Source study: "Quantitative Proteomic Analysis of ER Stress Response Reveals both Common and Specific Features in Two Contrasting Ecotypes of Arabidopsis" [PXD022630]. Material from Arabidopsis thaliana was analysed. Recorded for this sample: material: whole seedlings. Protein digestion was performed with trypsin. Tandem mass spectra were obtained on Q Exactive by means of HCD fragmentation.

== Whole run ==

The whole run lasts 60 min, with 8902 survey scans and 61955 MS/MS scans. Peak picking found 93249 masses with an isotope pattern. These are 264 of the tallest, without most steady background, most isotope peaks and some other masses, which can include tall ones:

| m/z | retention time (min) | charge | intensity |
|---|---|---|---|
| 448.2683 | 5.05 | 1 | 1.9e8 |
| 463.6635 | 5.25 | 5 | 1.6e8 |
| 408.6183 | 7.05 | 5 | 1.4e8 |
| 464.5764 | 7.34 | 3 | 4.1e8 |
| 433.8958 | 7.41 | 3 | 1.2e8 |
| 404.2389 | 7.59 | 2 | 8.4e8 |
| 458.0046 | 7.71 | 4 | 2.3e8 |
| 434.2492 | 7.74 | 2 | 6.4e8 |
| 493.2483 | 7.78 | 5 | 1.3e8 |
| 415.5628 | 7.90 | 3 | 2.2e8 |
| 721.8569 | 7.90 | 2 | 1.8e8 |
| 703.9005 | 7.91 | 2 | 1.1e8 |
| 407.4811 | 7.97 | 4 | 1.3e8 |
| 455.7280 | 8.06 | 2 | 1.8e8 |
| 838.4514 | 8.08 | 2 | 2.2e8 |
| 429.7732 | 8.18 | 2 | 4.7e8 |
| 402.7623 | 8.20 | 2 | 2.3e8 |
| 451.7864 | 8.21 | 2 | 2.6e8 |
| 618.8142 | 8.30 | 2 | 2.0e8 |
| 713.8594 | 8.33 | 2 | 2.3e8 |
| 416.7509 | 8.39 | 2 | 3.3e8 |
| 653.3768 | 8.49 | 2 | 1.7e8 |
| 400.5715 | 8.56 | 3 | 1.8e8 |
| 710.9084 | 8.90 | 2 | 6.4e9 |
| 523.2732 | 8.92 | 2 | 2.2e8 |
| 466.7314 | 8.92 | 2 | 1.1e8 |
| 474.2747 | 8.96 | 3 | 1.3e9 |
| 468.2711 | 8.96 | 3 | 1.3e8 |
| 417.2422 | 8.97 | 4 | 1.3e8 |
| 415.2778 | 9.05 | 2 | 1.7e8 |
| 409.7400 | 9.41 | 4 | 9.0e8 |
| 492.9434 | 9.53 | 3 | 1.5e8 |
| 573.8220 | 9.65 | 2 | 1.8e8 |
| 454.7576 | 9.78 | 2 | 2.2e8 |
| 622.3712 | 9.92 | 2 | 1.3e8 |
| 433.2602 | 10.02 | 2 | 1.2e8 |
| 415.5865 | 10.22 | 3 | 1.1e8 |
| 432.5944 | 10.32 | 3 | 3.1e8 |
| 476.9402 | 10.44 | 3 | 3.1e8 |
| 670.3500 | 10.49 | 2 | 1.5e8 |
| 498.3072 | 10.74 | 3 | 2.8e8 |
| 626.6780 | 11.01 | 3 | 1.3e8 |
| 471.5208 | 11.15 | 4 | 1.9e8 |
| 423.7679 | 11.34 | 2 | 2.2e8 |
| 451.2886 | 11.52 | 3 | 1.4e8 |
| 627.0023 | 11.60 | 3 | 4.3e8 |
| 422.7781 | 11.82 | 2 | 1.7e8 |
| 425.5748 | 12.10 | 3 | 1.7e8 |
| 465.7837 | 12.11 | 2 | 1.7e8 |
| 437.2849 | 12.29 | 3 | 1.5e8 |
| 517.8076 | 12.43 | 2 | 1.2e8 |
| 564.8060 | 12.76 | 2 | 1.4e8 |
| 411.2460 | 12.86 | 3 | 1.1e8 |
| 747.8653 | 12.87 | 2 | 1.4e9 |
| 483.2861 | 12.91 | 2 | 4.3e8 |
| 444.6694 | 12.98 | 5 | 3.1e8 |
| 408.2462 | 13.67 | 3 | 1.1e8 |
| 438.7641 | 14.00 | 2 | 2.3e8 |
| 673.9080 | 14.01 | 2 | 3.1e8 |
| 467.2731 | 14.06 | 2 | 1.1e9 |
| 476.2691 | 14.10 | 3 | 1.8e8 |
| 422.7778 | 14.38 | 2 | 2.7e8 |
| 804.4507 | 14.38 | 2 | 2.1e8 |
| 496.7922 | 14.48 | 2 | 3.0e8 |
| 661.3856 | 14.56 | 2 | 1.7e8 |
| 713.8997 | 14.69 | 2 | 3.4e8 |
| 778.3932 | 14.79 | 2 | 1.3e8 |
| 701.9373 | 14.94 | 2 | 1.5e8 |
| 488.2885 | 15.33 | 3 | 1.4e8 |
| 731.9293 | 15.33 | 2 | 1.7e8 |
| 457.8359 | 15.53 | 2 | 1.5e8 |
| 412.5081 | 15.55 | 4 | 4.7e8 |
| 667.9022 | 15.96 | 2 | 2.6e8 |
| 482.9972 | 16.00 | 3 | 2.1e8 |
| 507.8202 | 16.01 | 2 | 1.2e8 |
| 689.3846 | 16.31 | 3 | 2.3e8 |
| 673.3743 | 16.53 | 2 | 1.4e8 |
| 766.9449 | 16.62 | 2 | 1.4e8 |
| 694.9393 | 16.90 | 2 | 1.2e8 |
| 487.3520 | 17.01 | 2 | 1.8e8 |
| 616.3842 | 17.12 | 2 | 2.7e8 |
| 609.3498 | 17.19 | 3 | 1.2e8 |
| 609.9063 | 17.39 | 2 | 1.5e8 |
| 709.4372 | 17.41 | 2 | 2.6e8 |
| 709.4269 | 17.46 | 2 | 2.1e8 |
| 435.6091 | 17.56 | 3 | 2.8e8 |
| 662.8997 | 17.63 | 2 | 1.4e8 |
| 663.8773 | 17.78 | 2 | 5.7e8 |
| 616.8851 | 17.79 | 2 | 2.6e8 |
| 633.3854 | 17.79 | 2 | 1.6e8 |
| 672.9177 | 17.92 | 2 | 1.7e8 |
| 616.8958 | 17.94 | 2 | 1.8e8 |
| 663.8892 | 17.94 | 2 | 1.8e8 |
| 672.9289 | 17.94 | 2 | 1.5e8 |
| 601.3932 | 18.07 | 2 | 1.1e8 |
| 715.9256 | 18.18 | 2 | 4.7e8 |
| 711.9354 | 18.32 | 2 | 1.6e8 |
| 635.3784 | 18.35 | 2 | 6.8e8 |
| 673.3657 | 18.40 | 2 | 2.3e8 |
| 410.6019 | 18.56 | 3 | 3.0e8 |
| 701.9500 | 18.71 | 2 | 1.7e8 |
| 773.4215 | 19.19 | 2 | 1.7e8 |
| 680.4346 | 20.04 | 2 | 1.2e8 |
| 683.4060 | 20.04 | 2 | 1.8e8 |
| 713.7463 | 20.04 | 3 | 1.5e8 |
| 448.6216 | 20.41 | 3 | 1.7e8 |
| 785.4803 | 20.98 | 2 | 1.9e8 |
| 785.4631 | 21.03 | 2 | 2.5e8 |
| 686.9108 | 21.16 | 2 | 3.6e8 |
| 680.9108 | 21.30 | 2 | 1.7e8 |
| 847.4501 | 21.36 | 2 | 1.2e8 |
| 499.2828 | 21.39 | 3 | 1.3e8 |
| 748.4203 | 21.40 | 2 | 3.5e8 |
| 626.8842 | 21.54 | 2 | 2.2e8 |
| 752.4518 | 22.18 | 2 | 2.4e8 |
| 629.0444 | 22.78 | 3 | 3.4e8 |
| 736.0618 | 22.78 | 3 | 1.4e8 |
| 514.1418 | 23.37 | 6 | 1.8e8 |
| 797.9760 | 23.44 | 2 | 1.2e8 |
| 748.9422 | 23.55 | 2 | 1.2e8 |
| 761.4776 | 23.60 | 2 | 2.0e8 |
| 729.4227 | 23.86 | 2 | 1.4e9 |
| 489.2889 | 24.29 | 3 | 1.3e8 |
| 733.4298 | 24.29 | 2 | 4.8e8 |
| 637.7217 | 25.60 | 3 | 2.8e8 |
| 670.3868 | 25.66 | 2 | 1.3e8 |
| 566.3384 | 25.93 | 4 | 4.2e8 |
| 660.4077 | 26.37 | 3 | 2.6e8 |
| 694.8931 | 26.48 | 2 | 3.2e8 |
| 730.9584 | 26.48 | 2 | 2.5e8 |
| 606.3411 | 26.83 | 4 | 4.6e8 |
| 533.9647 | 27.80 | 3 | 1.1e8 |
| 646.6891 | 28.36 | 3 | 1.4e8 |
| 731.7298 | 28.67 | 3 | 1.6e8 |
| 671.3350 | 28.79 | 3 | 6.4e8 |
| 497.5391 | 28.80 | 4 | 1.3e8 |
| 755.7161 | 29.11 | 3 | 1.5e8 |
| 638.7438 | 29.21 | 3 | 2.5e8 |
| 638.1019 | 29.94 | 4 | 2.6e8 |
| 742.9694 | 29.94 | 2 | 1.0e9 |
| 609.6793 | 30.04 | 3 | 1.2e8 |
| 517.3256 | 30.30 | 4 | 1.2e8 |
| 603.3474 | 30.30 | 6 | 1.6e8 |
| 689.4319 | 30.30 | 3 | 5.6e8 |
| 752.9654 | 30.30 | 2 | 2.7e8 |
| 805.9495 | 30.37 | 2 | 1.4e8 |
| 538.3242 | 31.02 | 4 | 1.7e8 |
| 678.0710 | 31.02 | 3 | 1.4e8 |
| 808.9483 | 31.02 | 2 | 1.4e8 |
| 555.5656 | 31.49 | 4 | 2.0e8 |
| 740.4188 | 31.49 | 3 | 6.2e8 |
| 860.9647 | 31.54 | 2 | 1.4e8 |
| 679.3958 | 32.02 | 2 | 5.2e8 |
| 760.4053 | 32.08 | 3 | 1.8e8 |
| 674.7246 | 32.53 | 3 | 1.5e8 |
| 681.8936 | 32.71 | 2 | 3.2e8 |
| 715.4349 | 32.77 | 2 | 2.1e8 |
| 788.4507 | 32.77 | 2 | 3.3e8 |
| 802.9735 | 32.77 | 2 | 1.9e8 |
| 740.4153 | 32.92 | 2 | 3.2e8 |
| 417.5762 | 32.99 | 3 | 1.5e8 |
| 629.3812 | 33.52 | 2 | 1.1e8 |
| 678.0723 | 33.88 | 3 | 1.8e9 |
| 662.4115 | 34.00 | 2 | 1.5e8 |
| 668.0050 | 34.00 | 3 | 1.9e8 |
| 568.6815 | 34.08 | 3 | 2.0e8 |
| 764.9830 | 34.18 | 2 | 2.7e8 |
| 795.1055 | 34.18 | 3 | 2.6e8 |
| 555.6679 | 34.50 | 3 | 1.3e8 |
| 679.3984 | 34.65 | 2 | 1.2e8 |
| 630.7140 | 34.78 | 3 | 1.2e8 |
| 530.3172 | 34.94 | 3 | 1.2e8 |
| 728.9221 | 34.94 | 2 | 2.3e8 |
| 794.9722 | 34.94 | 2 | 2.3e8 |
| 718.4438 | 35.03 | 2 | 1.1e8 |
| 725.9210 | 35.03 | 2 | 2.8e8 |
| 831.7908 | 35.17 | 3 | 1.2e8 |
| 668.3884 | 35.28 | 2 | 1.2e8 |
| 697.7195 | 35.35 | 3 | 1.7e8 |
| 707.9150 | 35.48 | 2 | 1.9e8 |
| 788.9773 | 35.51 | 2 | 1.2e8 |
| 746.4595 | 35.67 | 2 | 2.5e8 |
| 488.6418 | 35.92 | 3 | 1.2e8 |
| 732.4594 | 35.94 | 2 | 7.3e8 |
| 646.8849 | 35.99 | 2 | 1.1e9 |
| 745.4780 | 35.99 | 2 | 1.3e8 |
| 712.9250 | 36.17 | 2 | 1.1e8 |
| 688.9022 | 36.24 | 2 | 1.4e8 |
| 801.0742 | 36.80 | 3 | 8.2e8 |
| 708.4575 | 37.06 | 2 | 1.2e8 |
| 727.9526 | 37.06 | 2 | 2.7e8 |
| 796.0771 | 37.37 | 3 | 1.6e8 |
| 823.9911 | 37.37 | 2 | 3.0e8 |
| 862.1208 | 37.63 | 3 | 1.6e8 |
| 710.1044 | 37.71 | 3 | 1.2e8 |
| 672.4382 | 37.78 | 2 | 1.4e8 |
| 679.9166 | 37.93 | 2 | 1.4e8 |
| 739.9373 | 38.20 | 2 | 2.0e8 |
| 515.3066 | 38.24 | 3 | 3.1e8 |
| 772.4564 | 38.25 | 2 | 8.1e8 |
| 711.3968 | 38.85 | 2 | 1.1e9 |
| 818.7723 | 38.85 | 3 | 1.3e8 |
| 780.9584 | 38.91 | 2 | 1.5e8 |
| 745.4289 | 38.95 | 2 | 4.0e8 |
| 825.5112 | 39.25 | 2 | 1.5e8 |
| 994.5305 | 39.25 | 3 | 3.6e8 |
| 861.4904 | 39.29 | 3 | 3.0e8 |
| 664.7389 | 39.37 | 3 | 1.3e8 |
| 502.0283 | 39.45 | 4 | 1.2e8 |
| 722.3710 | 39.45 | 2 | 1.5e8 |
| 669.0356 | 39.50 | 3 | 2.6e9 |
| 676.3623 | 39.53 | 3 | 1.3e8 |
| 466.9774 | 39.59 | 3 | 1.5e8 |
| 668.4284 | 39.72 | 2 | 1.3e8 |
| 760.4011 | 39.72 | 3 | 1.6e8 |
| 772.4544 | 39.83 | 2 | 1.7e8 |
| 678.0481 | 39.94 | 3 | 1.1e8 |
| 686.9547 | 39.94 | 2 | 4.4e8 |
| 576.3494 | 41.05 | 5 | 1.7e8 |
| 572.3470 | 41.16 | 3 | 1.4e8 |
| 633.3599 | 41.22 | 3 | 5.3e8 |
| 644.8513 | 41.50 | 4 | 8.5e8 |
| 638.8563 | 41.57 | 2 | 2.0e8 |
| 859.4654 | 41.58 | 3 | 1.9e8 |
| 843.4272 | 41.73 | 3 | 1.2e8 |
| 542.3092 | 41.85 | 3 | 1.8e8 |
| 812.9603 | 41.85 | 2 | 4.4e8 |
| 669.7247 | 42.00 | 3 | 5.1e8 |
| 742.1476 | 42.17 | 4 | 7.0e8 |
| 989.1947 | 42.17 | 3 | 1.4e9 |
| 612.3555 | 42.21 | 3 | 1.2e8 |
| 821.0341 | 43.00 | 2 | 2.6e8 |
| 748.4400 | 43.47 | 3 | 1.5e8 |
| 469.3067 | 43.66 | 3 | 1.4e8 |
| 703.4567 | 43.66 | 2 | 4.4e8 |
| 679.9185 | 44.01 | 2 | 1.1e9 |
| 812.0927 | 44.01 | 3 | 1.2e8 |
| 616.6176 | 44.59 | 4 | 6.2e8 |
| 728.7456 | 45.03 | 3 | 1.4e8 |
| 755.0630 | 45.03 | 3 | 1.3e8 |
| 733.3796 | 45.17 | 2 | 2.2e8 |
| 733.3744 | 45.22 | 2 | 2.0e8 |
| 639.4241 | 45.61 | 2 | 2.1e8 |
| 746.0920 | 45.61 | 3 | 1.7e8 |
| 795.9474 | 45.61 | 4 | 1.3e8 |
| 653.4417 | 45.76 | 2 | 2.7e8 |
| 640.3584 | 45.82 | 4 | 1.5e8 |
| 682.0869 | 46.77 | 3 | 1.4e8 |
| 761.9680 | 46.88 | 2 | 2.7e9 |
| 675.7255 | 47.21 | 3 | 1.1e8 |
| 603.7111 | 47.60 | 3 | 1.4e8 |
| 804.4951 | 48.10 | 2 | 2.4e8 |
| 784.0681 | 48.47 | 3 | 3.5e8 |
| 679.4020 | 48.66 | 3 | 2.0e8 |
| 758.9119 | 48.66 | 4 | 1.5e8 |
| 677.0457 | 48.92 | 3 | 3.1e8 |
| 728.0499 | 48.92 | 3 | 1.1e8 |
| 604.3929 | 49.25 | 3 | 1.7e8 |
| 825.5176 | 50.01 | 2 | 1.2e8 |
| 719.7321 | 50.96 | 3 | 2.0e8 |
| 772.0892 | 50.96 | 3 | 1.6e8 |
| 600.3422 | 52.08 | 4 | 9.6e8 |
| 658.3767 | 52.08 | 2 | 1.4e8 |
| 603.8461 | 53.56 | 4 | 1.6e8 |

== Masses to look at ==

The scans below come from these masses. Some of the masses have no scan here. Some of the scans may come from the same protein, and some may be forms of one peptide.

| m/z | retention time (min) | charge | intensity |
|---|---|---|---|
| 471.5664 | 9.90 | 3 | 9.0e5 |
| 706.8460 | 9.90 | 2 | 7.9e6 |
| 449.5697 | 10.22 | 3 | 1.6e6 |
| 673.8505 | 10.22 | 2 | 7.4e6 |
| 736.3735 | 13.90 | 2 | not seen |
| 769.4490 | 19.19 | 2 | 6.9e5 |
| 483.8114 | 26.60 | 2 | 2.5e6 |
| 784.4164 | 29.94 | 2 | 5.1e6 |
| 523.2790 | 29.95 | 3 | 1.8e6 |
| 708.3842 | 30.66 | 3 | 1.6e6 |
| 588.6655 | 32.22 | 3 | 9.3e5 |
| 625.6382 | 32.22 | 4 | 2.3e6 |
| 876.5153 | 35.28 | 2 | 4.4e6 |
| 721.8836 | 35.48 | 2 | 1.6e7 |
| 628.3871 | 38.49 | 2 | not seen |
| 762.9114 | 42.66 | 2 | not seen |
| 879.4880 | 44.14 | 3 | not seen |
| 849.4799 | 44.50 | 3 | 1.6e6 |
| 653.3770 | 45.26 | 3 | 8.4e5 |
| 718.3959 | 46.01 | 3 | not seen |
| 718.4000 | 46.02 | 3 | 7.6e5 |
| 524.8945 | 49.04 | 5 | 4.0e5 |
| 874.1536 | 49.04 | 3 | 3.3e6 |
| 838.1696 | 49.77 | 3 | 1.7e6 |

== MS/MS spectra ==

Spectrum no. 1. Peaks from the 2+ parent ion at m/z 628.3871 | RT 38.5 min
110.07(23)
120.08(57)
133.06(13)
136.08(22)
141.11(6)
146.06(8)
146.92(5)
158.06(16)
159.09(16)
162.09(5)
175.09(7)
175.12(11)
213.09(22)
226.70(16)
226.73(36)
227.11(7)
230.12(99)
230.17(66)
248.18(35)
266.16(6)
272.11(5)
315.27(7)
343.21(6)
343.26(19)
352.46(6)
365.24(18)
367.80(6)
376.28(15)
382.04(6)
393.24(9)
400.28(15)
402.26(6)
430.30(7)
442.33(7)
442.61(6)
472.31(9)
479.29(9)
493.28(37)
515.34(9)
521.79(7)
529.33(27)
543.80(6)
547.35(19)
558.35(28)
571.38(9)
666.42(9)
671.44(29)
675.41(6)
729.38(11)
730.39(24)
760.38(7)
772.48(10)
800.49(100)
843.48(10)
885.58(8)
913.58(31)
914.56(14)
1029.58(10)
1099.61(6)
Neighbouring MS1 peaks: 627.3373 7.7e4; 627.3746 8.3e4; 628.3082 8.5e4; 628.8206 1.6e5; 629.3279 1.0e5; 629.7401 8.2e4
Putative peptide: [TMT6plex]-LSQIEIIPN (confident)
Source protein: Bifunctional aspartokinase/homoserine dehydrogenase 1, chloroplastic (AKHSDH1, Q9SA18)
Explained peaks: 133.06: y1 | 230.12: y2 | 343.26: b1 | 430.30: b2 | 558.35: b3 | 671.44: b4 | 800.49: b5 | 913.58: b6 | 213.09: y2-17 | 315.27: a1 | 885.58: a6 | 230.17: whole tag

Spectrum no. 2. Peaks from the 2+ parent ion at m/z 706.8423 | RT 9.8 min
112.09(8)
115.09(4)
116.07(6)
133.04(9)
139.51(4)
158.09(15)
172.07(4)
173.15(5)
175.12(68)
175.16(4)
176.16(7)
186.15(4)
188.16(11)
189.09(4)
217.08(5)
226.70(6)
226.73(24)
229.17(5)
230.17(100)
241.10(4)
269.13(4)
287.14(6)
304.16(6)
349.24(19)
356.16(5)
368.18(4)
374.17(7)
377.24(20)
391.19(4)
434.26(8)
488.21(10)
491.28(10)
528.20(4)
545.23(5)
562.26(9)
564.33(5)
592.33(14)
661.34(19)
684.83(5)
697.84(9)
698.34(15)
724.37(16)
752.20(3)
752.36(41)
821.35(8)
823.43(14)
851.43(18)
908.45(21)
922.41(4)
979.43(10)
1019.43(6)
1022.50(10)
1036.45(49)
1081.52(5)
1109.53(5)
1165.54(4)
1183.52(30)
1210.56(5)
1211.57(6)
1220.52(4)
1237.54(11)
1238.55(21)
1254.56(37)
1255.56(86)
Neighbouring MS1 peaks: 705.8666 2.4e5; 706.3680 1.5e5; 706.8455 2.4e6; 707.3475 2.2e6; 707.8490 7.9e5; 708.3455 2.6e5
Putative peptide: [TMT6plex]-FGGTC[Carbamidomethyl]VGNSER (probable)
Source protein: Bifunctional aspartokinase/homoserine dehydrogenase 1, chloroplastic (AKHSDH1, Q9SA18)
Explained peaks: 175.12: y1 | 304.16: y2 | 391.19: y3 | 562.26: y5 | 661.34: y6 | 821.35: y7 | 922.41: y8 | 979.43: y9 | 1036.45: y10 | 377.24: b1 | 434.26: b2 | 491.28: b3 | 592.33: b4 | 752.36: b5 | 851.43: b6 | 908.45: b7 | 1022.50: b8 | 1109.53: b9 | 158.09: y1-17 | 287.14: y2-17 | 374.17: y3-17 | 488.21: y4-17 | 545.23: y5-17 | 1019.43: y10-17 | 349.24: a1 | 564.33: a4 | 724.37: a5 | 823.43: a6 | 697.84: parent-18^2+ | 698.34: parent-17^2+ | 172.07: internal GN | 189.09: internal SE-28 | 217.08: internal SE | 112.09: imm(R-17) | 133.04: imm(C(cam)) | 230.17: whole tag

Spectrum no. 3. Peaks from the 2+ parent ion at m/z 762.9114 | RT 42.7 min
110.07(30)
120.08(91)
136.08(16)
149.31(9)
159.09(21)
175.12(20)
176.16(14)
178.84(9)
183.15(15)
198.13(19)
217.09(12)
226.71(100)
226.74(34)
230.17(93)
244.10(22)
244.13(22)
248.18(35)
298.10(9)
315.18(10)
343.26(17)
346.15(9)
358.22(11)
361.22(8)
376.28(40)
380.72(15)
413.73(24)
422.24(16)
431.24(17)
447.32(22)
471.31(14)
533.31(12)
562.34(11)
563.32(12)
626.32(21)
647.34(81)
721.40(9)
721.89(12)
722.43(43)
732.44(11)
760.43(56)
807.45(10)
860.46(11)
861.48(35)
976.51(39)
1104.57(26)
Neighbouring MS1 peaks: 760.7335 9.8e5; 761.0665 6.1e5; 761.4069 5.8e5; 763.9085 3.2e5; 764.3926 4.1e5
Putative peptide: [TMT6plex]-MATNLTDQFAAL (confident)
Source protein: Puromycin-sensitive aminopeptidase (MPA1, Q8H0S9)
Explained peaks: 361.22: b1 | 533.31: b3 | 647.34: b4 | 760.43: b5 | 861.48: b6 | 976.51: b7 | 1104.57: b8 | 860.46: y8-18 | 732.44: a5 | 120.08: imm(F) | 230.17: whole tag

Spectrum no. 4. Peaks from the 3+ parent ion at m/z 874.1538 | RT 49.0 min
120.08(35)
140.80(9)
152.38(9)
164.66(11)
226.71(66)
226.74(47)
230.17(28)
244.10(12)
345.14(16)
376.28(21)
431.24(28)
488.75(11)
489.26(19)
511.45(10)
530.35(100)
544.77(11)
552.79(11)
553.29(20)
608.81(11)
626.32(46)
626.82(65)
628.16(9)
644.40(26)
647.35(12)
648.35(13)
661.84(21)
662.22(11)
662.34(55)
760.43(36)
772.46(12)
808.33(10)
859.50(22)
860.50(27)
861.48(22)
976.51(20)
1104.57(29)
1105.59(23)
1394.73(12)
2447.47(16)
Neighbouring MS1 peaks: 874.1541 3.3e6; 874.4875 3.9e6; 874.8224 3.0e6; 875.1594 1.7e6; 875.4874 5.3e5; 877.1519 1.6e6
Compared with scan 3, this peptide measures about 1095.63 Da heavier. Recurring here: scan 3's b4, b5, b6, b7 and b8.
Putative peptide: [TMT6plex]-MATNLTDQFAALAALSQNPGK[TMT6plex] (confident)
Source protein: Puromycin-sensitive aminopeptidase (MPA1, Q8H0S9)
Explained peaks: 376.28: y1 | 530.35: y3 | 644.40: y4 | 772.46: y5 | 859.50: y6 | 647.35: b4 | 760.43: b5 | 861.48: b6 | 976.51: b7 | 1104.57: b8 | 345.14: internal TDQ | 120.08: imm(F) | 230.17: whole tag | 1105.59: b8 13C

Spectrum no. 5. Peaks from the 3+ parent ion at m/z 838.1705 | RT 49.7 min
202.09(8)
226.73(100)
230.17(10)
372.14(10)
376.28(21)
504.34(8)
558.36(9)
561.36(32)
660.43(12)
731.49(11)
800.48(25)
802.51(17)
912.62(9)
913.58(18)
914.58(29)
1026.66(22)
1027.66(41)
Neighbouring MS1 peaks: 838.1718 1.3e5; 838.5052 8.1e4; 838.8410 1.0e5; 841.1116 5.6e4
Against scan 1, this peptide measures about 1256.73 Da heavier. Shared peaks include that scan's b3, b5 and b6.
Putative peptide: [TMT6plex]-LSQIEIIPNC[Carbamidomethyl]SILAAVGQK[TMT6plex] (confident)
Source protein: Bifunctional aspartokinase/homoserine dehydrogenase 1, chloroplastic (AKHSDH1, Q9SA18)
Explained peaks: 376.28: y1 | 504.34: y2 | 561.36: y3 | 660.43: y4 | 731.49: y5 | 802.51: y6 | 558.36: b3 | 800.48: b5 | 913.58: b6 | 1026.66: b7 | 372.14: internal PNC[Carbamidomethyl] | 230.17: whole tag

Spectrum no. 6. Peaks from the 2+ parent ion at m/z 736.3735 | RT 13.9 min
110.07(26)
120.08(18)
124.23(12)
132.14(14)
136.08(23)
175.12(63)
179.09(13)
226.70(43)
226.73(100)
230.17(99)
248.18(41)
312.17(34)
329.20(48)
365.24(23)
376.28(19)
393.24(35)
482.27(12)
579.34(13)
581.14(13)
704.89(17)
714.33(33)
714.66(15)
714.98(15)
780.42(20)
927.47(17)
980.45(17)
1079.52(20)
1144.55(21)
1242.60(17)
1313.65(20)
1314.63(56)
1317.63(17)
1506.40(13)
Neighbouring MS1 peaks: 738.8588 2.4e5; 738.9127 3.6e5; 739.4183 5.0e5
Putative peptide: [TMT6plex]-YVSSNFSEPGR (probable)
Source protein: Autophagy-related protein 13a (ATG13A, Q9SCK0)
Explained peaks: 175.12: y1 | 329.20: y3 | 980.45: y9 | 1079.52: y10 | 393.24: b1 | 579.34: b3 | 780.42: b5 | 312.17: y3-17 | 365.24: a1 | 120.08: imm(F) | 136.08: imm(Y) | 230.17: whole tag

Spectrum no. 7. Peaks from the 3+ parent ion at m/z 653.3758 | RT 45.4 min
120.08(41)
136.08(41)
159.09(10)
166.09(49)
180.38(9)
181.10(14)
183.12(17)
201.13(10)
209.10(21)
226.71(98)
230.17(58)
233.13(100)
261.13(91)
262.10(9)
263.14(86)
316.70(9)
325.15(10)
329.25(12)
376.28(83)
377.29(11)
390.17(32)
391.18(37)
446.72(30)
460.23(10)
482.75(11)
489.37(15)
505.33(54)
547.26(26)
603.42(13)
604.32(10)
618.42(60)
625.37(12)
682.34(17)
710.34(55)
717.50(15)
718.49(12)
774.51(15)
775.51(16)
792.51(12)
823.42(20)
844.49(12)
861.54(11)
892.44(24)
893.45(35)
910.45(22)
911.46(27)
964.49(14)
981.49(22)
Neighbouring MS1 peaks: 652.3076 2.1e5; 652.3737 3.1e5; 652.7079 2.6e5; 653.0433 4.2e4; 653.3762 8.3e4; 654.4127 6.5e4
Putative peptide: [TMT6plex]-DDSYLSALSGVLEK[TMT6plex] isolated at M+3 (confident)
Source protein: Bifunctional aspartokinase/homoserine dehydrogenase 1, chloroplastic (AKHSDH1, Q9SA18)
Explained peaks: 376.28: y1 | 505.33: y2 | 618.42: y3 | 774.51: y5 | 861.54: y6 | 460.23: b2 | 547.26: b3 | 710.34: b4 | 823.42: b5 | 910.45: b6 | 981.49: b7 | 892.44: b6-18 | 682.34: a4 | 136.08: imm(Y) | 230.17: whole tag | 377.29: y1 13C | 775.51: y5 13C | 893.45: b6-18 13C | 911.46: b6 13C

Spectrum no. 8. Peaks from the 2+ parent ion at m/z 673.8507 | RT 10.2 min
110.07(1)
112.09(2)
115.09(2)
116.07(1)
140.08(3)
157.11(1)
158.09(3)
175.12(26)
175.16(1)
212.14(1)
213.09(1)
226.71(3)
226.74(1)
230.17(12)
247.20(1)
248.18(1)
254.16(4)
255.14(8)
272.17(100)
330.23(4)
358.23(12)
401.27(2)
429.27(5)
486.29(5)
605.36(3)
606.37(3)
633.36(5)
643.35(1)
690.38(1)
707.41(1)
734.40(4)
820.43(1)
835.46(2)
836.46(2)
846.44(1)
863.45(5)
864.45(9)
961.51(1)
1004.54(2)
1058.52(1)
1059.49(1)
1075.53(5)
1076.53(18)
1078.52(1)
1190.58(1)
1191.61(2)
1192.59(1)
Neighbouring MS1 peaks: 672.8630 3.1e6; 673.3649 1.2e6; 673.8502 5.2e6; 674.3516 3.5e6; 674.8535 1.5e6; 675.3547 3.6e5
Putative peptide: [TMT6plex]-QAGFTEPDPR (probable)
Source protein: Bifunctional aspartokinase/homoserine dehydrogenase 1, chloroplastic (AKHSDH1, Q9SA18)
Explained peaks: 175.12: y1 | 272.17: y2 | 358.23: b1 | 429.27: b2 | 486.29: b3 | 633.36: b4 | 734.40: b5 | 863.45: b6 | 1075.53: b8 | 157.11: y1-18 | 158.09: y1-17 | 254.16: y2-18 | 255.14: y2-17 | 330.23: a1 | 401.27: a2 | 605.36: a4 | 835.46: a6 | 213.09: internal PD | 112.09: imm(R-17) | 230.17: whole tag

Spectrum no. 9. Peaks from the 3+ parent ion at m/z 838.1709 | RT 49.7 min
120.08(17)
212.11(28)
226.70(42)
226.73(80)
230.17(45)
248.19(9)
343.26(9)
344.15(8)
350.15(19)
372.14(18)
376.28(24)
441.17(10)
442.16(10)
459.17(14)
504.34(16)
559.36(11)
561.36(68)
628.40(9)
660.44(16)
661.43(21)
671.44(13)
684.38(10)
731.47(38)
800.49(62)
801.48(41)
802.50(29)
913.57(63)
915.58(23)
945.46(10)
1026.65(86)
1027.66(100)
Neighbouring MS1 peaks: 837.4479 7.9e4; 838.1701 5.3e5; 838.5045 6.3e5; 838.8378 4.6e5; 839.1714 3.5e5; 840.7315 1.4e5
The same precursor as scan 5 and at about the same time. Recurring here: scan 5's b6, b7, y1, y2, y3, y4, y5 and y6.
Putative peptide: [TMT6plex]-LSQIEIIPNC[Carbamidomethyl]SILAAVGQK[TMT6plex] (confident)
Source protein: Bifunctional aspartokinase/homoserine dehydrogenase 1, chloroplastic (AKHSDH1, Q9SA18)
Explained peaks: 376.28: y1 | 504.34: y2 | 561.36: y3 | 660.44: y4 | 731.47: y5 | 802.50: y6 | 915.58: y7 | 343.26: b1 | 671.44: b4 | 800.49: b5 | 913.57: b6 | 1026.65: b7 | 212.11: internal PN | 372.14: internal PNC[Carbamidomethyl] | 459.17: internal PNC[Carbamidomethyl]S | 230.17: whole tag | 801.48: b5 13C | 1027.66: b7 13C

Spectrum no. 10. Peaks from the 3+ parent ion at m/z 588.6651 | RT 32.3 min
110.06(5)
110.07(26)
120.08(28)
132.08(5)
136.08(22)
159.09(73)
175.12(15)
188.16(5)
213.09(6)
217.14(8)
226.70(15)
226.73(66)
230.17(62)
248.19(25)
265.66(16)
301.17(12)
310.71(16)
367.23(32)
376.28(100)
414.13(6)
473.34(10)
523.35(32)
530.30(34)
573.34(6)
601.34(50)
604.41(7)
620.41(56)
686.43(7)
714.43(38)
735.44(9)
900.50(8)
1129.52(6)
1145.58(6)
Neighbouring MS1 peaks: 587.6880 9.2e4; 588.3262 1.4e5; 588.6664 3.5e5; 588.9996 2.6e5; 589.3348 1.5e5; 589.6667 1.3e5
Putative peptide: [TMT6plex]-HYALWEDPFK[TMT6plex] (confident)
Source protein: Puromycin-sensitive aminopeptidase (MPA1, Q8H0S9)
Explained peaks: 376.28: y1 | 523.35: y2 | 620.41: y3 | 310.71: y3^2+ | 735.44: y4 | 367.23: b1 | 530.30: b2 | 265.66: b2^2+ | 601.34: b3 | 301.17: b3^2+ | 714.43: b4 | 900.50: b5 | 573.34: a3 | 686.43: a4 | 213.09: internal DP | 110.07: imm(H) | 120.08: imm(F) | 136.08: imm(Y) | 159.09: imm(W) | 230.17: whole tag

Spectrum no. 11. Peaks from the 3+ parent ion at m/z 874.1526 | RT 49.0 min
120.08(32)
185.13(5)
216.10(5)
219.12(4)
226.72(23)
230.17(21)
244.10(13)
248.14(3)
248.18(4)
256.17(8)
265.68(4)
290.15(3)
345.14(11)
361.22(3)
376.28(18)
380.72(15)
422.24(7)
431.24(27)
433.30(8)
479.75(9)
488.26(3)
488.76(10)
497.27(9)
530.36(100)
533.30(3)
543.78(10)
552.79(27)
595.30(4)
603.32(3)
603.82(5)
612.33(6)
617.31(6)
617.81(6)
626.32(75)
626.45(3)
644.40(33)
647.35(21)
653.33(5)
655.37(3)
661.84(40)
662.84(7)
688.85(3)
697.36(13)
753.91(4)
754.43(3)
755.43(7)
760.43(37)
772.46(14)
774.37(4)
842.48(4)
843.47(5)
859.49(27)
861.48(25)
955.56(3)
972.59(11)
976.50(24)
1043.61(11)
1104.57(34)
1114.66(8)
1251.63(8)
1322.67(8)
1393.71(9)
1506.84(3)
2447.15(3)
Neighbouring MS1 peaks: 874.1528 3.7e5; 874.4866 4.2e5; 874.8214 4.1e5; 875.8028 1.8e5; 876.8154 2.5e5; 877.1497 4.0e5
The same precursor as scan 4 and at about the same time. The peaks in common include scan 4's b6, b7, b8, y1, y3, y4, y5 and y6.
Putative peptide: [TMT6plex]-MATNLTDQFAALAALSQNPGK[TMT6plex] (confident)
Source protein: Puromycin-sensitive aminopeptidase (MPA1, Q8H0S9)
Explained peaks: 376.28: y1 | 433.30: y2 | 530.36: y3 | 265.68: y3^2+ | 644.40: y4 | 772.46: y5 | 859.49: y6 | 972.59: y7 | 1043.61: y8 | 1114.66: y9 | 361.22: b1 | 533.30: b3 | 647.35: b4 | 760.43: b5 | 861.48: b6 | 976.50: b7 | 1104.57: b8 | 1251.63: b9 | 1322.67: b10 | 1393.71: b11 | 755.43: y5-17 | 842.48: y6-17 | 955.56: y7-17 | 843.47: b6-18 | 185.13: internal AL | 216.10: internal TN | 219.12: internal FA | 244.10: internal DQ | 256.17: internal AAL | 290.15: internal FAA | 345.14: internal TDQ | 120.08: imm(F) | 230.17: whole tag

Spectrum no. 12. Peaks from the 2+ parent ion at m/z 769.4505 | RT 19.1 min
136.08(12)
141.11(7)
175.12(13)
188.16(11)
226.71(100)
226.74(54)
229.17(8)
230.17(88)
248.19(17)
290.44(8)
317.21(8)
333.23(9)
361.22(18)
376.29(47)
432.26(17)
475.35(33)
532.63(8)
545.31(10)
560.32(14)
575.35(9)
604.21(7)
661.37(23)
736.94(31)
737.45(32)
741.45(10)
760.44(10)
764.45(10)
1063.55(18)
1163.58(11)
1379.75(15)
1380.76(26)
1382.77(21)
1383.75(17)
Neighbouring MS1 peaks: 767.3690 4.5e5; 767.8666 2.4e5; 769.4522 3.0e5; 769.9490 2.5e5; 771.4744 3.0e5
Putative peptide: [TMT6plex]-MAQTLSSDVK[TMT6plex] (confident)
Source protein: UDP-glycosyltransferase 84A3 (UGT84A3, O23401)
Explained peaks: 376.29: y1 | 475.35: y2 | 764.45: y5 | 361.22: b1 | 432.26: b2 | 560.32: b3 | 661.37: b4 | 1063.55: b8 | 545.31: y8-17^2+ | 333.23: a1 | 760.44: parent-18^2+ | 230.17: whole tag

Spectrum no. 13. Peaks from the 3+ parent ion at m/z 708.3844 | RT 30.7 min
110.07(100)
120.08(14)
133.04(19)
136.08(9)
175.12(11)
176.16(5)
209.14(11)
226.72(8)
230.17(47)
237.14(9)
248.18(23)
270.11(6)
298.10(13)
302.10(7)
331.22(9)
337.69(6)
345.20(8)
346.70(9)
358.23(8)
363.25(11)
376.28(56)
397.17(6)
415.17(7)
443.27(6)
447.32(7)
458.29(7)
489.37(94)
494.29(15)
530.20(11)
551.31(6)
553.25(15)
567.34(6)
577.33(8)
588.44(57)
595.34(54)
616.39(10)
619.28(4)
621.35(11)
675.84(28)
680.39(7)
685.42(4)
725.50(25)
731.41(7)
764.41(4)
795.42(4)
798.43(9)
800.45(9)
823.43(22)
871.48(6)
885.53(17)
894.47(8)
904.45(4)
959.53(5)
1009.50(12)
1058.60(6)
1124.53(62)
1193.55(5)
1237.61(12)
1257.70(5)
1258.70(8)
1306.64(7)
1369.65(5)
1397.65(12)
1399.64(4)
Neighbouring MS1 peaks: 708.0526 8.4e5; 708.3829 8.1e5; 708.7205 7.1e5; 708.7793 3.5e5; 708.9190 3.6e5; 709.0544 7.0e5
Putative peptide: [TMT6plex]-TYTPMADDIC[Carbamidomethyl]HVLK[TMT6plex] isolated at M+1 (confident)
Source protein: Carbon catabolite repressor protein 4 homolog 1 (CCR4-1, Q8W0Z9)
Explained peaks: 376.28: y1 | 489.37: y2 | 588.44: y3 | 725.50: y4 | 363.25: y4^2+ | 885.53: y5 | 443.27: y5^2+ | 764.41: y11^2+ | 331.22: b1 | 494.29: b2 | 595.34: b3 | 823.43: b5 | 894.47: b6 | 1009.50: b7 | 1124.53: b8 | 1237.61: b9 | 1397.65: b10 | 577.33: b3-18 | 567.34: a3 | 1369.65: a10 | 209.14: internal HV-28 | 237.14: internal HV | 270.11: internal C[Carbamidomethyl]H-28 | 298.10: internal C[Carbamidomethyl]H | 302.10: internal ADD | 397.17: internal C[Carbamidomethyl]HV | 415.17: internal PMAD | 530.20: internal PMADD | 110.07: imm(H) | 133.04: imm(C(cam)) | 136.08: imm(Y) | 230.17: whole tag

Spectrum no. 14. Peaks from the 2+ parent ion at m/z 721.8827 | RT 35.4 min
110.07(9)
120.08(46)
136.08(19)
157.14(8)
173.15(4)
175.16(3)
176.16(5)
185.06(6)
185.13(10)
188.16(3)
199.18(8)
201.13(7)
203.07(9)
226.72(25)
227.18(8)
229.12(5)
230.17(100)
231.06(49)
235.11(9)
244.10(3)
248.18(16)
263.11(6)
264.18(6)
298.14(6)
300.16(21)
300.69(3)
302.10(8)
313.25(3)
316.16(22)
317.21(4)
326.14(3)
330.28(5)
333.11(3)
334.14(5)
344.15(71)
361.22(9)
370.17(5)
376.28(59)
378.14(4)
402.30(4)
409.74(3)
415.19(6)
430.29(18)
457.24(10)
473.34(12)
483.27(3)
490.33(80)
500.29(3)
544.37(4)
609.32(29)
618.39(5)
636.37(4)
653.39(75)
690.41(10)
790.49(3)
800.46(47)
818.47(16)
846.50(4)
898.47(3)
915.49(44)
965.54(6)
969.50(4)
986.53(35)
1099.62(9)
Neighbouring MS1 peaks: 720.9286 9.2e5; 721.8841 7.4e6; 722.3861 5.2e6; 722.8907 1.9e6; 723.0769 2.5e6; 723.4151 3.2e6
Putative peptide: DDILADFYNK[TMT6plex] (confident)
Source protein: Puromycin-sensitive aminopeptidase (MPA1, Q8H0S9)
Explained peaks: 376.28: y1 | 490.33: y2 | 653.39: y3 | 800.46: y4 | 915.49: y5 | 986.53: y6 | 1099.62: y7 | 231.06: b2 | 344.15: b3 | 457.24: b4 | 636.37: y3-17 | 898.47: y5-17 | 969.50: y6-17 | 326.14: b3-18 | 203.07: a2 | 316.16: a3 | 157.14: internal LA-28 | 185.13: internal LA | 199.18: internal IL-28 | 201.13: internal DI-28 | 227.18: internal IL | 229.12: internal DI | 235.11: internal DF-28 | 263.11: internal DF | 300.16: internal LAD | 334.14: internal ADF | 120.08: imm(F) | 136.08: imm(Y) | 230.17: whole tag

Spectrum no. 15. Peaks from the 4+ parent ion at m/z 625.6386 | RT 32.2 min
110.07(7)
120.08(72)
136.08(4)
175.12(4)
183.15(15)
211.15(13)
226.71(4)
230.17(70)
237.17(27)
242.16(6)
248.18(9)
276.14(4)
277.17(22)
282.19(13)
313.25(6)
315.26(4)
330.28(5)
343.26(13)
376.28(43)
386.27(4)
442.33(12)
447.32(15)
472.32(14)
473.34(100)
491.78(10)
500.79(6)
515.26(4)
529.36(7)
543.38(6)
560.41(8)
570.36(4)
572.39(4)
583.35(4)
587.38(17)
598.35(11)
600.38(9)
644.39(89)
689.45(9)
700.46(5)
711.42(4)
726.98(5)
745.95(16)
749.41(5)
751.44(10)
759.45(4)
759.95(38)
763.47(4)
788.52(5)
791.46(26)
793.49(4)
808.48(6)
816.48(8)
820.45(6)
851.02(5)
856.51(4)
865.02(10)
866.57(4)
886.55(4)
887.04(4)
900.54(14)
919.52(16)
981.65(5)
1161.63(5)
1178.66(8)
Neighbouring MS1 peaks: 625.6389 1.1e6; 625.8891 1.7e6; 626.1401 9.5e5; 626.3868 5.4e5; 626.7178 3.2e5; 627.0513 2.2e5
Putative peptide: [TMT6plex]-LVSDFQQNK[TMT6plex]PLALNPK[TMT6plex] (confident)
Source protein: Puromycin-sensitive aminopeptidase (MPA1, Q8H0S9)
Explained peaks: 376.28: y1 | 473.34: y2 | 237.17: y2^2+ | 587.38: y3 | 700.46: y4 | 981.65: y7 | 726.98: y9^2+ | 570.36: y11^3+ | 343.26: b1 | 442.33: b2 | 529.36: b3 | 644.39: b4 | 791.46: b5 | 919.52: b6 | 1161.63: b8 | 759.95: b9^2+ | 808.48: b10^2+ | 865.02: b11^2+ | 900.54: b12^2+ | 751.44: b9-17^2+ | 856.51: b11-17^2+ | 315.26: a1 | 763.47: a5 | 183.15: internal PL-28 | 211.15: internal PL | 276.14: internal FQ | 282.19: internal PLA | 472.32: internal NK[TMT6plex] | 600.38: internal QNK[TMT6plex] | 120.08: imm(F) | 230.17: whole tag

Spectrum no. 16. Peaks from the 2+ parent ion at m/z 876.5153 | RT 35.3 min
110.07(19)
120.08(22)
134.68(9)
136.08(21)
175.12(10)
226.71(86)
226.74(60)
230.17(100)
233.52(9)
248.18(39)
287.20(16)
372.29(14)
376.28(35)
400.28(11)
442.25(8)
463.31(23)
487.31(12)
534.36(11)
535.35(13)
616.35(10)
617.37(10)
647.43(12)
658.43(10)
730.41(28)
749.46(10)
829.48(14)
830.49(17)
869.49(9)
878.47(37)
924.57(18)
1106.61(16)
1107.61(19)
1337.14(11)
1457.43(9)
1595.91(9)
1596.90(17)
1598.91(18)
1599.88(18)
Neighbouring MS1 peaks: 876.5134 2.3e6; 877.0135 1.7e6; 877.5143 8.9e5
Putative peptide: [TMT6plex]-GLSENVFEIASK[TMT6plex] (confident)
Source protein: Puromycin-sensitive aminopeptidase (MPA1, Q8H0S9)
Explained peaks: 376.28: y1 | 463.31: y2 | 534.36: y3 | 647.43: y4 | 287.20: b1 | 400.28: b2 | 487.31: b3 | 616.35: b4 | 730.41: b5 | 829.48: b6 | 372.29: a2 | 120.08: imm(F) | 230.17: whole tag

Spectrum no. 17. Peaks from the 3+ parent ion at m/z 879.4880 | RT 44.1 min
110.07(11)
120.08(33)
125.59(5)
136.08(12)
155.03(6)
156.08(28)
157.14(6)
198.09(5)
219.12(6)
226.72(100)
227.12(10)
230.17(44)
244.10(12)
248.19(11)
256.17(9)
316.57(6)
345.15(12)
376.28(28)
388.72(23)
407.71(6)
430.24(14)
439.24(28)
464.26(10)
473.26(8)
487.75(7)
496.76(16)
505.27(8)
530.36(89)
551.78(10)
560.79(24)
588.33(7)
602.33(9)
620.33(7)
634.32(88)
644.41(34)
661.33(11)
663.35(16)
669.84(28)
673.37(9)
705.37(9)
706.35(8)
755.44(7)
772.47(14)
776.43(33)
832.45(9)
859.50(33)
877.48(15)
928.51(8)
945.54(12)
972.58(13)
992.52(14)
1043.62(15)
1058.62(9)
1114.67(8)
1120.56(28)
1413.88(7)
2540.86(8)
Relative to scan 4, the neutral mass is about 16.00 Da heavier. Shared peaks include scan 4's y1, y3, y4, y5 and y6. Shifted by that mass: that scan's b4 to 663.35, b5 to 776.43, b6 to 877.48, b8 to 1120.56.
Putative peptide: [TMT6plex]-M[Oxidation]ATNLTDQFAALAALSQNPGK[TMT6plex] (confident)
Source protein: Puromycin-sensitive aminopeptidase (MPA1, Q8H0S9)
Explained peaks: 376.28: y1 | 530.36: y3 | 644.41: y4 | 772.47: y5 | 859.50: y6 | 972.58: y7 | 1043.62: y8 | 1114.67: y9 | 663.35: b4 | 776.43: b5 | 877.48: b6 | 1120.56: b8 | 755.44: y5-17 | 928.51: b7-64 | 256.17: internal AAL | 345.15: internal TDQ | 430.24: internal TNLT | 120.08: imm(F) | 230.17: whole tag

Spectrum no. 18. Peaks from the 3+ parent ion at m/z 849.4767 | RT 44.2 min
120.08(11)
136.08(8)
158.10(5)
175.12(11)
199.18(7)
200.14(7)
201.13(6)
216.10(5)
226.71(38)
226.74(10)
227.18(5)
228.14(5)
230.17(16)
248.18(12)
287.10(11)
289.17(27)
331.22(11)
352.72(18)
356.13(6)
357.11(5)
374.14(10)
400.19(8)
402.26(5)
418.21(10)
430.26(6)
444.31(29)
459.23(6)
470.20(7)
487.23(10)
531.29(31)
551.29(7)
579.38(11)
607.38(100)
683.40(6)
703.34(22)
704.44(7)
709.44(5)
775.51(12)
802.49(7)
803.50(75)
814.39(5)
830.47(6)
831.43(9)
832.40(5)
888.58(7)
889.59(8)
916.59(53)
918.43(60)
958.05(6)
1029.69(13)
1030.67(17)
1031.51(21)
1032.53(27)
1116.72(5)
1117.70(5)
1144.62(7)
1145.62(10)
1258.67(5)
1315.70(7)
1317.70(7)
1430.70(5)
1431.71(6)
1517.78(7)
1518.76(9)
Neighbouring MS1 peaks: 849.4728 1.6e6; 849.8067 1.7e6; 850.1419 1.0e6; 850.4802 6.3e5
Putative peptide: [TMT6plex]-TLYPVLLSN[Deamidated]GNLISQGDIEGGR (likely); alternatively [TMT6plex]-TLYPVLLSNGNLISQGDIEGGR isolated at M+1 (unlikely)
Deamidation and a 13C precursor both add about 1 Da.
Source protein: Puromycin-sensitive aminopeptidase (MPA1, Q8H0S9)
Explained peaks (best match): 175.12: y1 | 289.17: y3 | 418.21: y4 | 531.29: y5 | 703.34: y7 | 831.43: y8 | 918.43: y9 | 1031.51: y10 | 1144.62: y11 | 1258.67: y12 | 1315.70: y13 | 1430.70: y14 | 1517.78: y15 | 331.22: b1 | 444.31: b2 | 607.38: b3 | 704.44: b4 | 803.50: b5 | 916.59: b6 | 1029.69: b7 | 1116.72: b8 | 158.10: y1-17 | 400.19: y4-18 | 814.39: y8-17 | 579.38: a3 | 775.51: a5 | 888.58: a6 | 199.18: internal LL-28 | 200.14: internal NL-28 | 201.13: internal LS | 216.10: internal SQ | 227.18: internal LL | 228.14: internal NL | 287.10: internal N[Deamidated]GN | 374.14: internal SN[Deamidated]GN | 136.08: imm(Y) | 230.17: whole tag | 889.59: a6 13C | 1117.70: b8 13C | 1145.62: y11 13C | 1431.71: y14 13C | 1518.76: y15 13C

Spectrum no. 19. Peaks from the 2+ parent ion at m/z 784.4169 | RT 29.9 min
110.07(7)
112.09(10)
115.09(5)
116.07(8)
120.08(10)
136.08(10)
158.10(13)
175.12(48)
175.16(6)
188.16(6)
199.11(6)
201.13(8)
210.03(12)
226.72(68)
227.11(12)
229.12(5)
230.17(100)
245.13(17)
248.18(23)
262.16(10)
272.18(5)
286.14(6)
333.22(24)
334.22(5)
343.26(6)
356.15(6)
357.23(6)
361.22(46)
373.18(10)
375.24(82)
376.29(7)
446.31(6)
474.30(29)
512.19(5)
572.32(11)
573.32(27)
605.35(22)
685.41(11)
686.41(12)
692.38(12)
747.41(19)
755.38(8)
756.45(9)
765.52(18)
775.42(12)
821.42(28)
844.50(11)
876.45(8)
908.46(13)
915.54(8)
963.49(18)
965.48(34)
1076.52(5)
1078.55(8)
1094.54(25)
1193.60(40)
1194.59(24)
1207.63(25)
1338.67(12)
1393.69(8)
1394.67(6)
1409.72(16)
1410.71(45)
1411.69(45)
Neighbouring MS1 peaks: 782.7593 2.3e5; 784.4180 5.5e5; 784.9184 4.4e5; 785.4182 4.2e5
Putative peptide: [TMT6plex]-MLMSESGIDLSR (confident)
Source protein: Bifunctional aspartokinase/homoserine dehydrogenase 1, chloroplastic (AKHSDH1, Q9SA18)
Explained peaks: 175.12: y1 | 262.16: y2 | 375.24: y3 | 747.41: y7 | 876.45: y8 | 963.49: y9 | 1094.54: y10 | 1207.63: y11 | 361.22: b1 | 474.30: b2 | 605.35: b3 | 692.38: b4 | 821.42: b5 | 908.46: b6 | 965.48: b7 | 1078.55: b8 | 1193.60: b9 | 1393.69: b11 | 158.10: y1-17 | 245.13: y2-17 | 357.23: y3-18 | 1076.52: y10-18 | 333.22: a1 | 446.31: a2 | 775.42: parent-18^2+ | 201.13: internal LS | 229.12: internal ID | 286.14: internal GID | 373.18: internal SGID | 112.09: imm(R-17) | 230.17: whole tag | 1194.59: b9 13C

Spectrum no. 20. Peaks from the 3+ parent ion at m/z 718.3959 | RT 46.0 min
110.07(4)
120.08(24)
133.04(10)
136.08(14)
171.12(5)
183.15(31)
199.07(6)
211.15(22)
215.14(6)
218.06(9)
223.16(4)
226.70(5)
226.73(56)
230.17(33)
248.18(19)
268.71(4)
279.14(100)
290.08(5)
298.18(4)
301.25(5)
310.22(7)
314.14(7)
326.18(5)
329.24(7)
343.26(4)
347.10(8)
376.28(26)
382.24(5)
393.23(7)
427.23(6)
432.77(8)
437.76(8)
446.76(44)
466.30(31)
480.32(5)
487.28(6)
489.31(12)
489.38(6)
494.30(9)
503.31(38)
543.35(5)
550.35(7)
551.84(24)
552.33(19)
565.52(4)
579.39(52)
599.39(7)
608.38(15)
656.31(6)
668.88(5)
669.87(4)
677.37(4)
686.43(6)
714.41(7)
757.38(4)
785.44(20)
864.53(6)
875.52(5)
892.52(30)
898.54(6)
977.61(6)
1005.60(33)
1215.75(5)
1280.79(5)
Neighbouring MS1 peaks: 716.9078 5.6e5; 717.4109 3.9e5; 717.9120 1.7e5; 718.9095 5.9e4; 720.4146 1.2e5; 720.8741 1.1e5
Putative peptide: [TMT6plex]-VHLPSEIPIVGC[Carbamidomethyl]ELTPY (confident)
Source protein: Carbon catabolite repressor protein 4 homolog 1 (CCR4-1, Q8W0Z9) (or a close relative)
Explained peaks: 279.14: y2 | 329.24: b1 | 466.30: b2 | 579.39: b3 | 382.24: b5^2+ | 892.52: b6 | 446.76: b6^2+ | 1005.60: b7 | 503.31: b7^2+ | 551.84: b8^2+ | 1215.75: b9 | 608.38: b9^2+ | 686.43: b11^2+ | 437.76: b6-18^2+ | 494.30: b7-18^2+ | 301.25: a1 | 864.53: a6 | 977.61: a7 | 183.15: internal LP-28 | 211.15: internal LP | 215.14: internal LT | 218.06: internal GC[Carbamidomethyl] | 290.08: internal C[Carbamidomethyl]E | 298.18: internal LPS | 310.22: internal PIV | 314.14: internal PSE | 347.10: internal GC[Carbamidomethyl]E | 427.23: internal LPSE | 656.31: internal PIVGC[Carbamidomethyl]E | 110.07: imm(H) | 133.04: imm(C(cam)) | 136.08: imm(Y) | 230.17: whole tag | 552.33: b8^2+ 13C

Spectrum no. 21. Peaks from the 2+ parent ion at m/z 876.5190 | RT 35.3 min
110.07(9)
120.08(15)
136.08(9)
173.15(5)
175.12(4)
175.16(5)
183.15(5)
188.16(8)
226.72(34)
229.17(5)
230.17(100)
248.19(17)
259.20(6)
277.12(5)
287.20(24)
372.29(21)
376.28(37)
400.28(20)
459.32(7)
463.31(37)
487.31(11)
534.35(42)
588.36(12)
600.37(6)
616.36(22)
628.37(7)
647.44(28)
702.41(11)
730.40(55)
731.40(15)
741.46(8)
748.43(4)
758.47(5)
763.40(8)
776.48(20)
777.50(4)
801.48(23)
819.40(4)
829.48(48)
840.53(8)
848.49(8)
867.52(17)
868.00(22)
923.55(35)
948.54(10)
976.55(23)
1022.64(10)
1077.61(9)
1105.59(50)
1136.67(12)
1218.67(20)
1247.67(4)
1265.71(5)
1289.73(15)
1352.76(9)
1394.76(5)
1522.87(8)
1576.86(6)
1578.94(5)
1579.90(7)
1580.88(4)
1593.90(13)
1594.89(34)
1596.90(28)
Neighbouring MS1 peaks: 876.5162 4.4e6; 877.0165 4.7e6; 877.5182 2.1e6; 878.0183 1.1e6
The same precursor as scan 16 and at about the same time. The peaks in common include scan 16's b3, b4, b5, b6, y1, y2, y3 and y4.
Putative peptide: [TMT6plex]-GLSENVFEIASK[TMT6plex] (confident)
Source protein: Puromycin-sensitive aminopeptidase (MPA1, Q8H0S9)
Explained peaks: 376.28: y1 | 463.31: y2 | 534.35: y3 | 647.44: y4 | 776.48: y5 | 923.55: y6 | 1022.64: y7 | 1136.67: y8 | 1265.71: y9 | 1352.76: y10 | 287.20: b1 | 400.28: b2 | 487.31: b3 | 616.36: b4 | 730.40: b5 | 829.48: b6 | 976.55: b7 | 1105.59: b8 | 1218.67: b9 | 1289.73: b10 | 758.47: y5-18 | 259.20: a1 | 372.29: a2 | 459.32: a3 | 588.36: a4 | 702.41: a5 | 801.48: a6 | 948.54: a7 | 1077.61: a8 | 867.52: parent-18^2+ | 868.00: parent-17^2+ | 277.12: internal FE | 120.08: imm(F) | 230.17: whole tag | 731.40: b5 13C | 777.50: y5 13C

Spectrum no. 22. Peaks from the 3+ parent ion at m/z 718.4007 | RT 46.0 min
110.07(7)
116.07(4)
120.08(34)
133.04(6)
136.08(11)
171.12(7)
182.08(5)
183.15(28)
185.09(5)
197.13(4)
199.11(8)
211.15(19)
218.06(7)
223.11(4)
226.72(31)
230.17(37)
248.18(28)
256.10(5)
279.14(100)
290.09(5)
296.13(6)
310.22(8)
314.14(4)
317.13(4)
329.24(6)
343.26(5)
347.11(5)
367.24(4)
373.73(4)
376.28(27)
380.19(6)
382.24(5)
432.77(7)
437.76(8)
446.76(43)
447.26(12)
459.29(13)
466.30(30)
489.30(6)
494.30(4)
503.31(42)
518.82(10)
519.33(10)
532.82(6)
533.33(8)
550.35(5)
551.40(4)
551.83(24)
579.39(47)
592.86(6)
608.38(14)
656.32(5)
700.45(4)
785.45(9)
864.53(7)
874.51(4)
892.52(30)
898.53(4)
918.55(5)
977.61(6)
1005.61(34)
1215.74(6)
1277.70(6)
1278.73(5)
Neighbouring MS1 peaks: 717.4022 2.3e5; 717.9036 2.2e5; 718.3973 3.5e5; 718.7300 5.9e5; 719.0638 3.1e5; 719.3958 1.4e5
The same precursor as scan 20 and at about the same time. Shared peaks include scan 20's b6, b6^2+, b7, b7^2+, b8^2+, b9, b9^2+ and y2.
Putative peptide: [TMT6plex]-VHLPSEIPIVGC[Carbamidomethyl]ELTPY (confident)
Source protein: Carbon catabolite repressor protein 4 homolog 1 (CCR4-1, Q8W0Z9) (or a close relative)
Explained peaks: 182.08: y1 | 279.14: y2 | 380.19: y3 | 329.24: b1 | 466.30: b2 | 579.39: b3 | 382.24: b5^2+ | 892.52: b6 | 446.76: b6^2+ | 1005.61: b7 | 503.31: b7^2+ | 551.83: b8^2+ | 1215.74: b9 | 608.38: b9^2+ | 874.51: b6-18 | 437.76: b6-18^2+ | 494.30: b7-18^2+ | 551.40: a3 | 864.53: a6 | 977.61: a7 | 171.12: internal TP-28 | 183.15: internal LP-28 | 185.09: internal PS | 199.11: internal TP | 211.15: internal LP | 218.06: internal GC[Carbamidomethyl] | 290.09: internal C[Carbamidomethyl]E | 296.13: internal PSE-18 | 310.22: internal PIV | 314.14: internal PSE | 317.13: internal VGC[Carbamidomethyl] | 347.11: internal GC[Carbamidomethyl]E | 367.24: internal PIVG | 656.32: internal PIVGC[Carbamidomethyl]E | 110.07: imm(H) | 133.04: imm(C(cam)) | 136.08: imm(Y) | 230.17: whole tag | 447.26: b6^2+ 13C

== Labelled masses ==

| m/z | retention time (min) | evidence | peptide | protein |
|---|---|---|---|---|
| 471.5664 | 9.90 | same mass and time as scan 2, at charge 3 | [TMT6plex]-FGGTC[Carbamidomethyl]VGNSER | AKHSDH1 |
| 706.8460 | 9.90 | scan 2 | [TMT6plex]-FGGTC[Carbamidomethyl]VGNSER | AKHSDH1 |
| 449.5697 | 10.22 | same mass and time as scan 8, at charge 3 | [TMT6plex]-QAGFTEPDPR | AKHSDH1 |
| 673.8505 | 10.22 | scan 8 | [TMT6plex]-QAGFTEPDPR | AKHSDH1 |
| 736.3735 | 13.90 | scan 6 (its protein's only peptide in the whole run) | [TMT6plex]-YVSSNFSEPGR | ATG13A (rests on one peptide) |
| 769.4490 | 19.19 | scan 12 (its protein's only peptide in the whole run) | [TMT6plex]-MAQTLSSDVK[TMT6plex] | UGT84A3 (rests on one peptide) |
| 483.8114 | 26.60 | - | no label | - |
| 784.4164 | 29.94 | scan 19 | [TMT6plex]-MLMSESGIDLSR | AKHSDH1 |
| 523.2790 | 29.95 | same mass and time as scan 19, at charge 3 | [TMT6plex]-MLMSESGIDLSR | AKHSDH1 |
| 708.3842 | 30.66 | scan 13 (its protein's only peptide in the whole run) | [TMT6plex]-TYTPMADDIC[Carbamidomethyl]HVLK[TMT6plex] isolated at M+1 | CCR4-1 (rests on one peptide) |
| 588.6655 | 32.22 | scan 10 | [TMT6plex]-HYALWEDPFK[TMT6plex] | MPA1 |
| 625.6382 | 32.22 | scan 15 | [TMT6plex]-LVSDFQQNK[TMT6plex]PLALNPK[TMT6plex] | MPA1 |
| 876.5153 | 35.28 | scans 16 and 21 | [TMT6plex]-GLSENVFEIASK[TMT6plex] | MPA1 |
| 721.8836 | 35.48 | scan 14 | DDILADFYNK[TMT6plex] | MPA1 |
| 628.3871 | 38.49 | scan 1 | [TMT6plex]-LSQIEIIPN | AKHSDH1 |
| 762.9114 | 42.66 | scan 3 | [TMT6plex]-MATNLTDQFAAL | MPA1 |
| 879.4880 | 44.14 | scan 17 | [TMT6plex]-M[Oxidation]ATNLTDQFAALAALSQNPGK[TMT6plex] | MPA1 |
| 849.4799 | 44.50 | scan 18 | [TMT6plex]-TLYPVLLSN[Deamidated]GNLISQGDIEGGR (uncertain) | MPA1 |
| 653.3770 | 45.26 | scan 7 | [TMT6plex]-DDSYLSALSGVLEK[TMT6plex] isolated at M+3 | AKHSDH1 |
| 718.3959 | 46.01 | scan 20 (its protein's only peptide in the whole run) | [TMT6plex]-VHLPSEIPIVGC[Carbamidomethyl]ELTPY | CCR4-1 (or a close relative) (rests on one peptide) |
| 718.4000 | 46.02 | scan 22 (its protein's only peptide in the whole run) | [TMT6plex]-VHLPSEIPIVGC[Carbamidomethyl]ELTPY | CCR4-1 (or a close relative) (rests on one peptide) |
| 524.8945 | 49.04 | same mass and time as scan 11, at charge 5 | [TMT6plex]-MATNLTDQFAALAALSQNPGK[TMT6plex] | MPA1 |
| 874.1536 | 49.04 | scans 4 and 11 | [TMT6plex]-MATNLTDQFAALAALSQNPGK[TMT6plex] | MPA1 |
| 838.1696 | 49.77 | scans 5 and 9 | [TMT6plex]-LSQIEIIPNC[Carbamidomethyl]SILAAVGQK[TMT6plex] | AKHSDH1 |

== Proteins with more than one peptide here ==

- Scans 1, 2, 5, 7, 8, 9 and 19: 6 peptides of Bifunctional aspartokinase/homoserine dehydrogenase 1, chloroplastic (AKHSDH1, Q9SA18). These scans cover residues 89-99, 140-153, 474-492, 597-608 and 751-760 of its 911 residues.
- Scans 3, 4, 10, 11, 14, 15, 16, 17, 18 and 21: 7 peptides of Puromycin-sensitive aminopeptidase (MPA1, Q8H0S9). These scans cover residues 154-185, 591-606, 719-739, 742-751 and 868-879 of its 883 residues.
- Scans 13, 20 and 22: 2 peptides of Carbon catabolite repressor protein 4 homolog 1 (CCR4-1, Q8W0Z9). These scans cover residues 7-23 and 175-188 of its 602 residues. 1 of the peptides could also come from a close relative.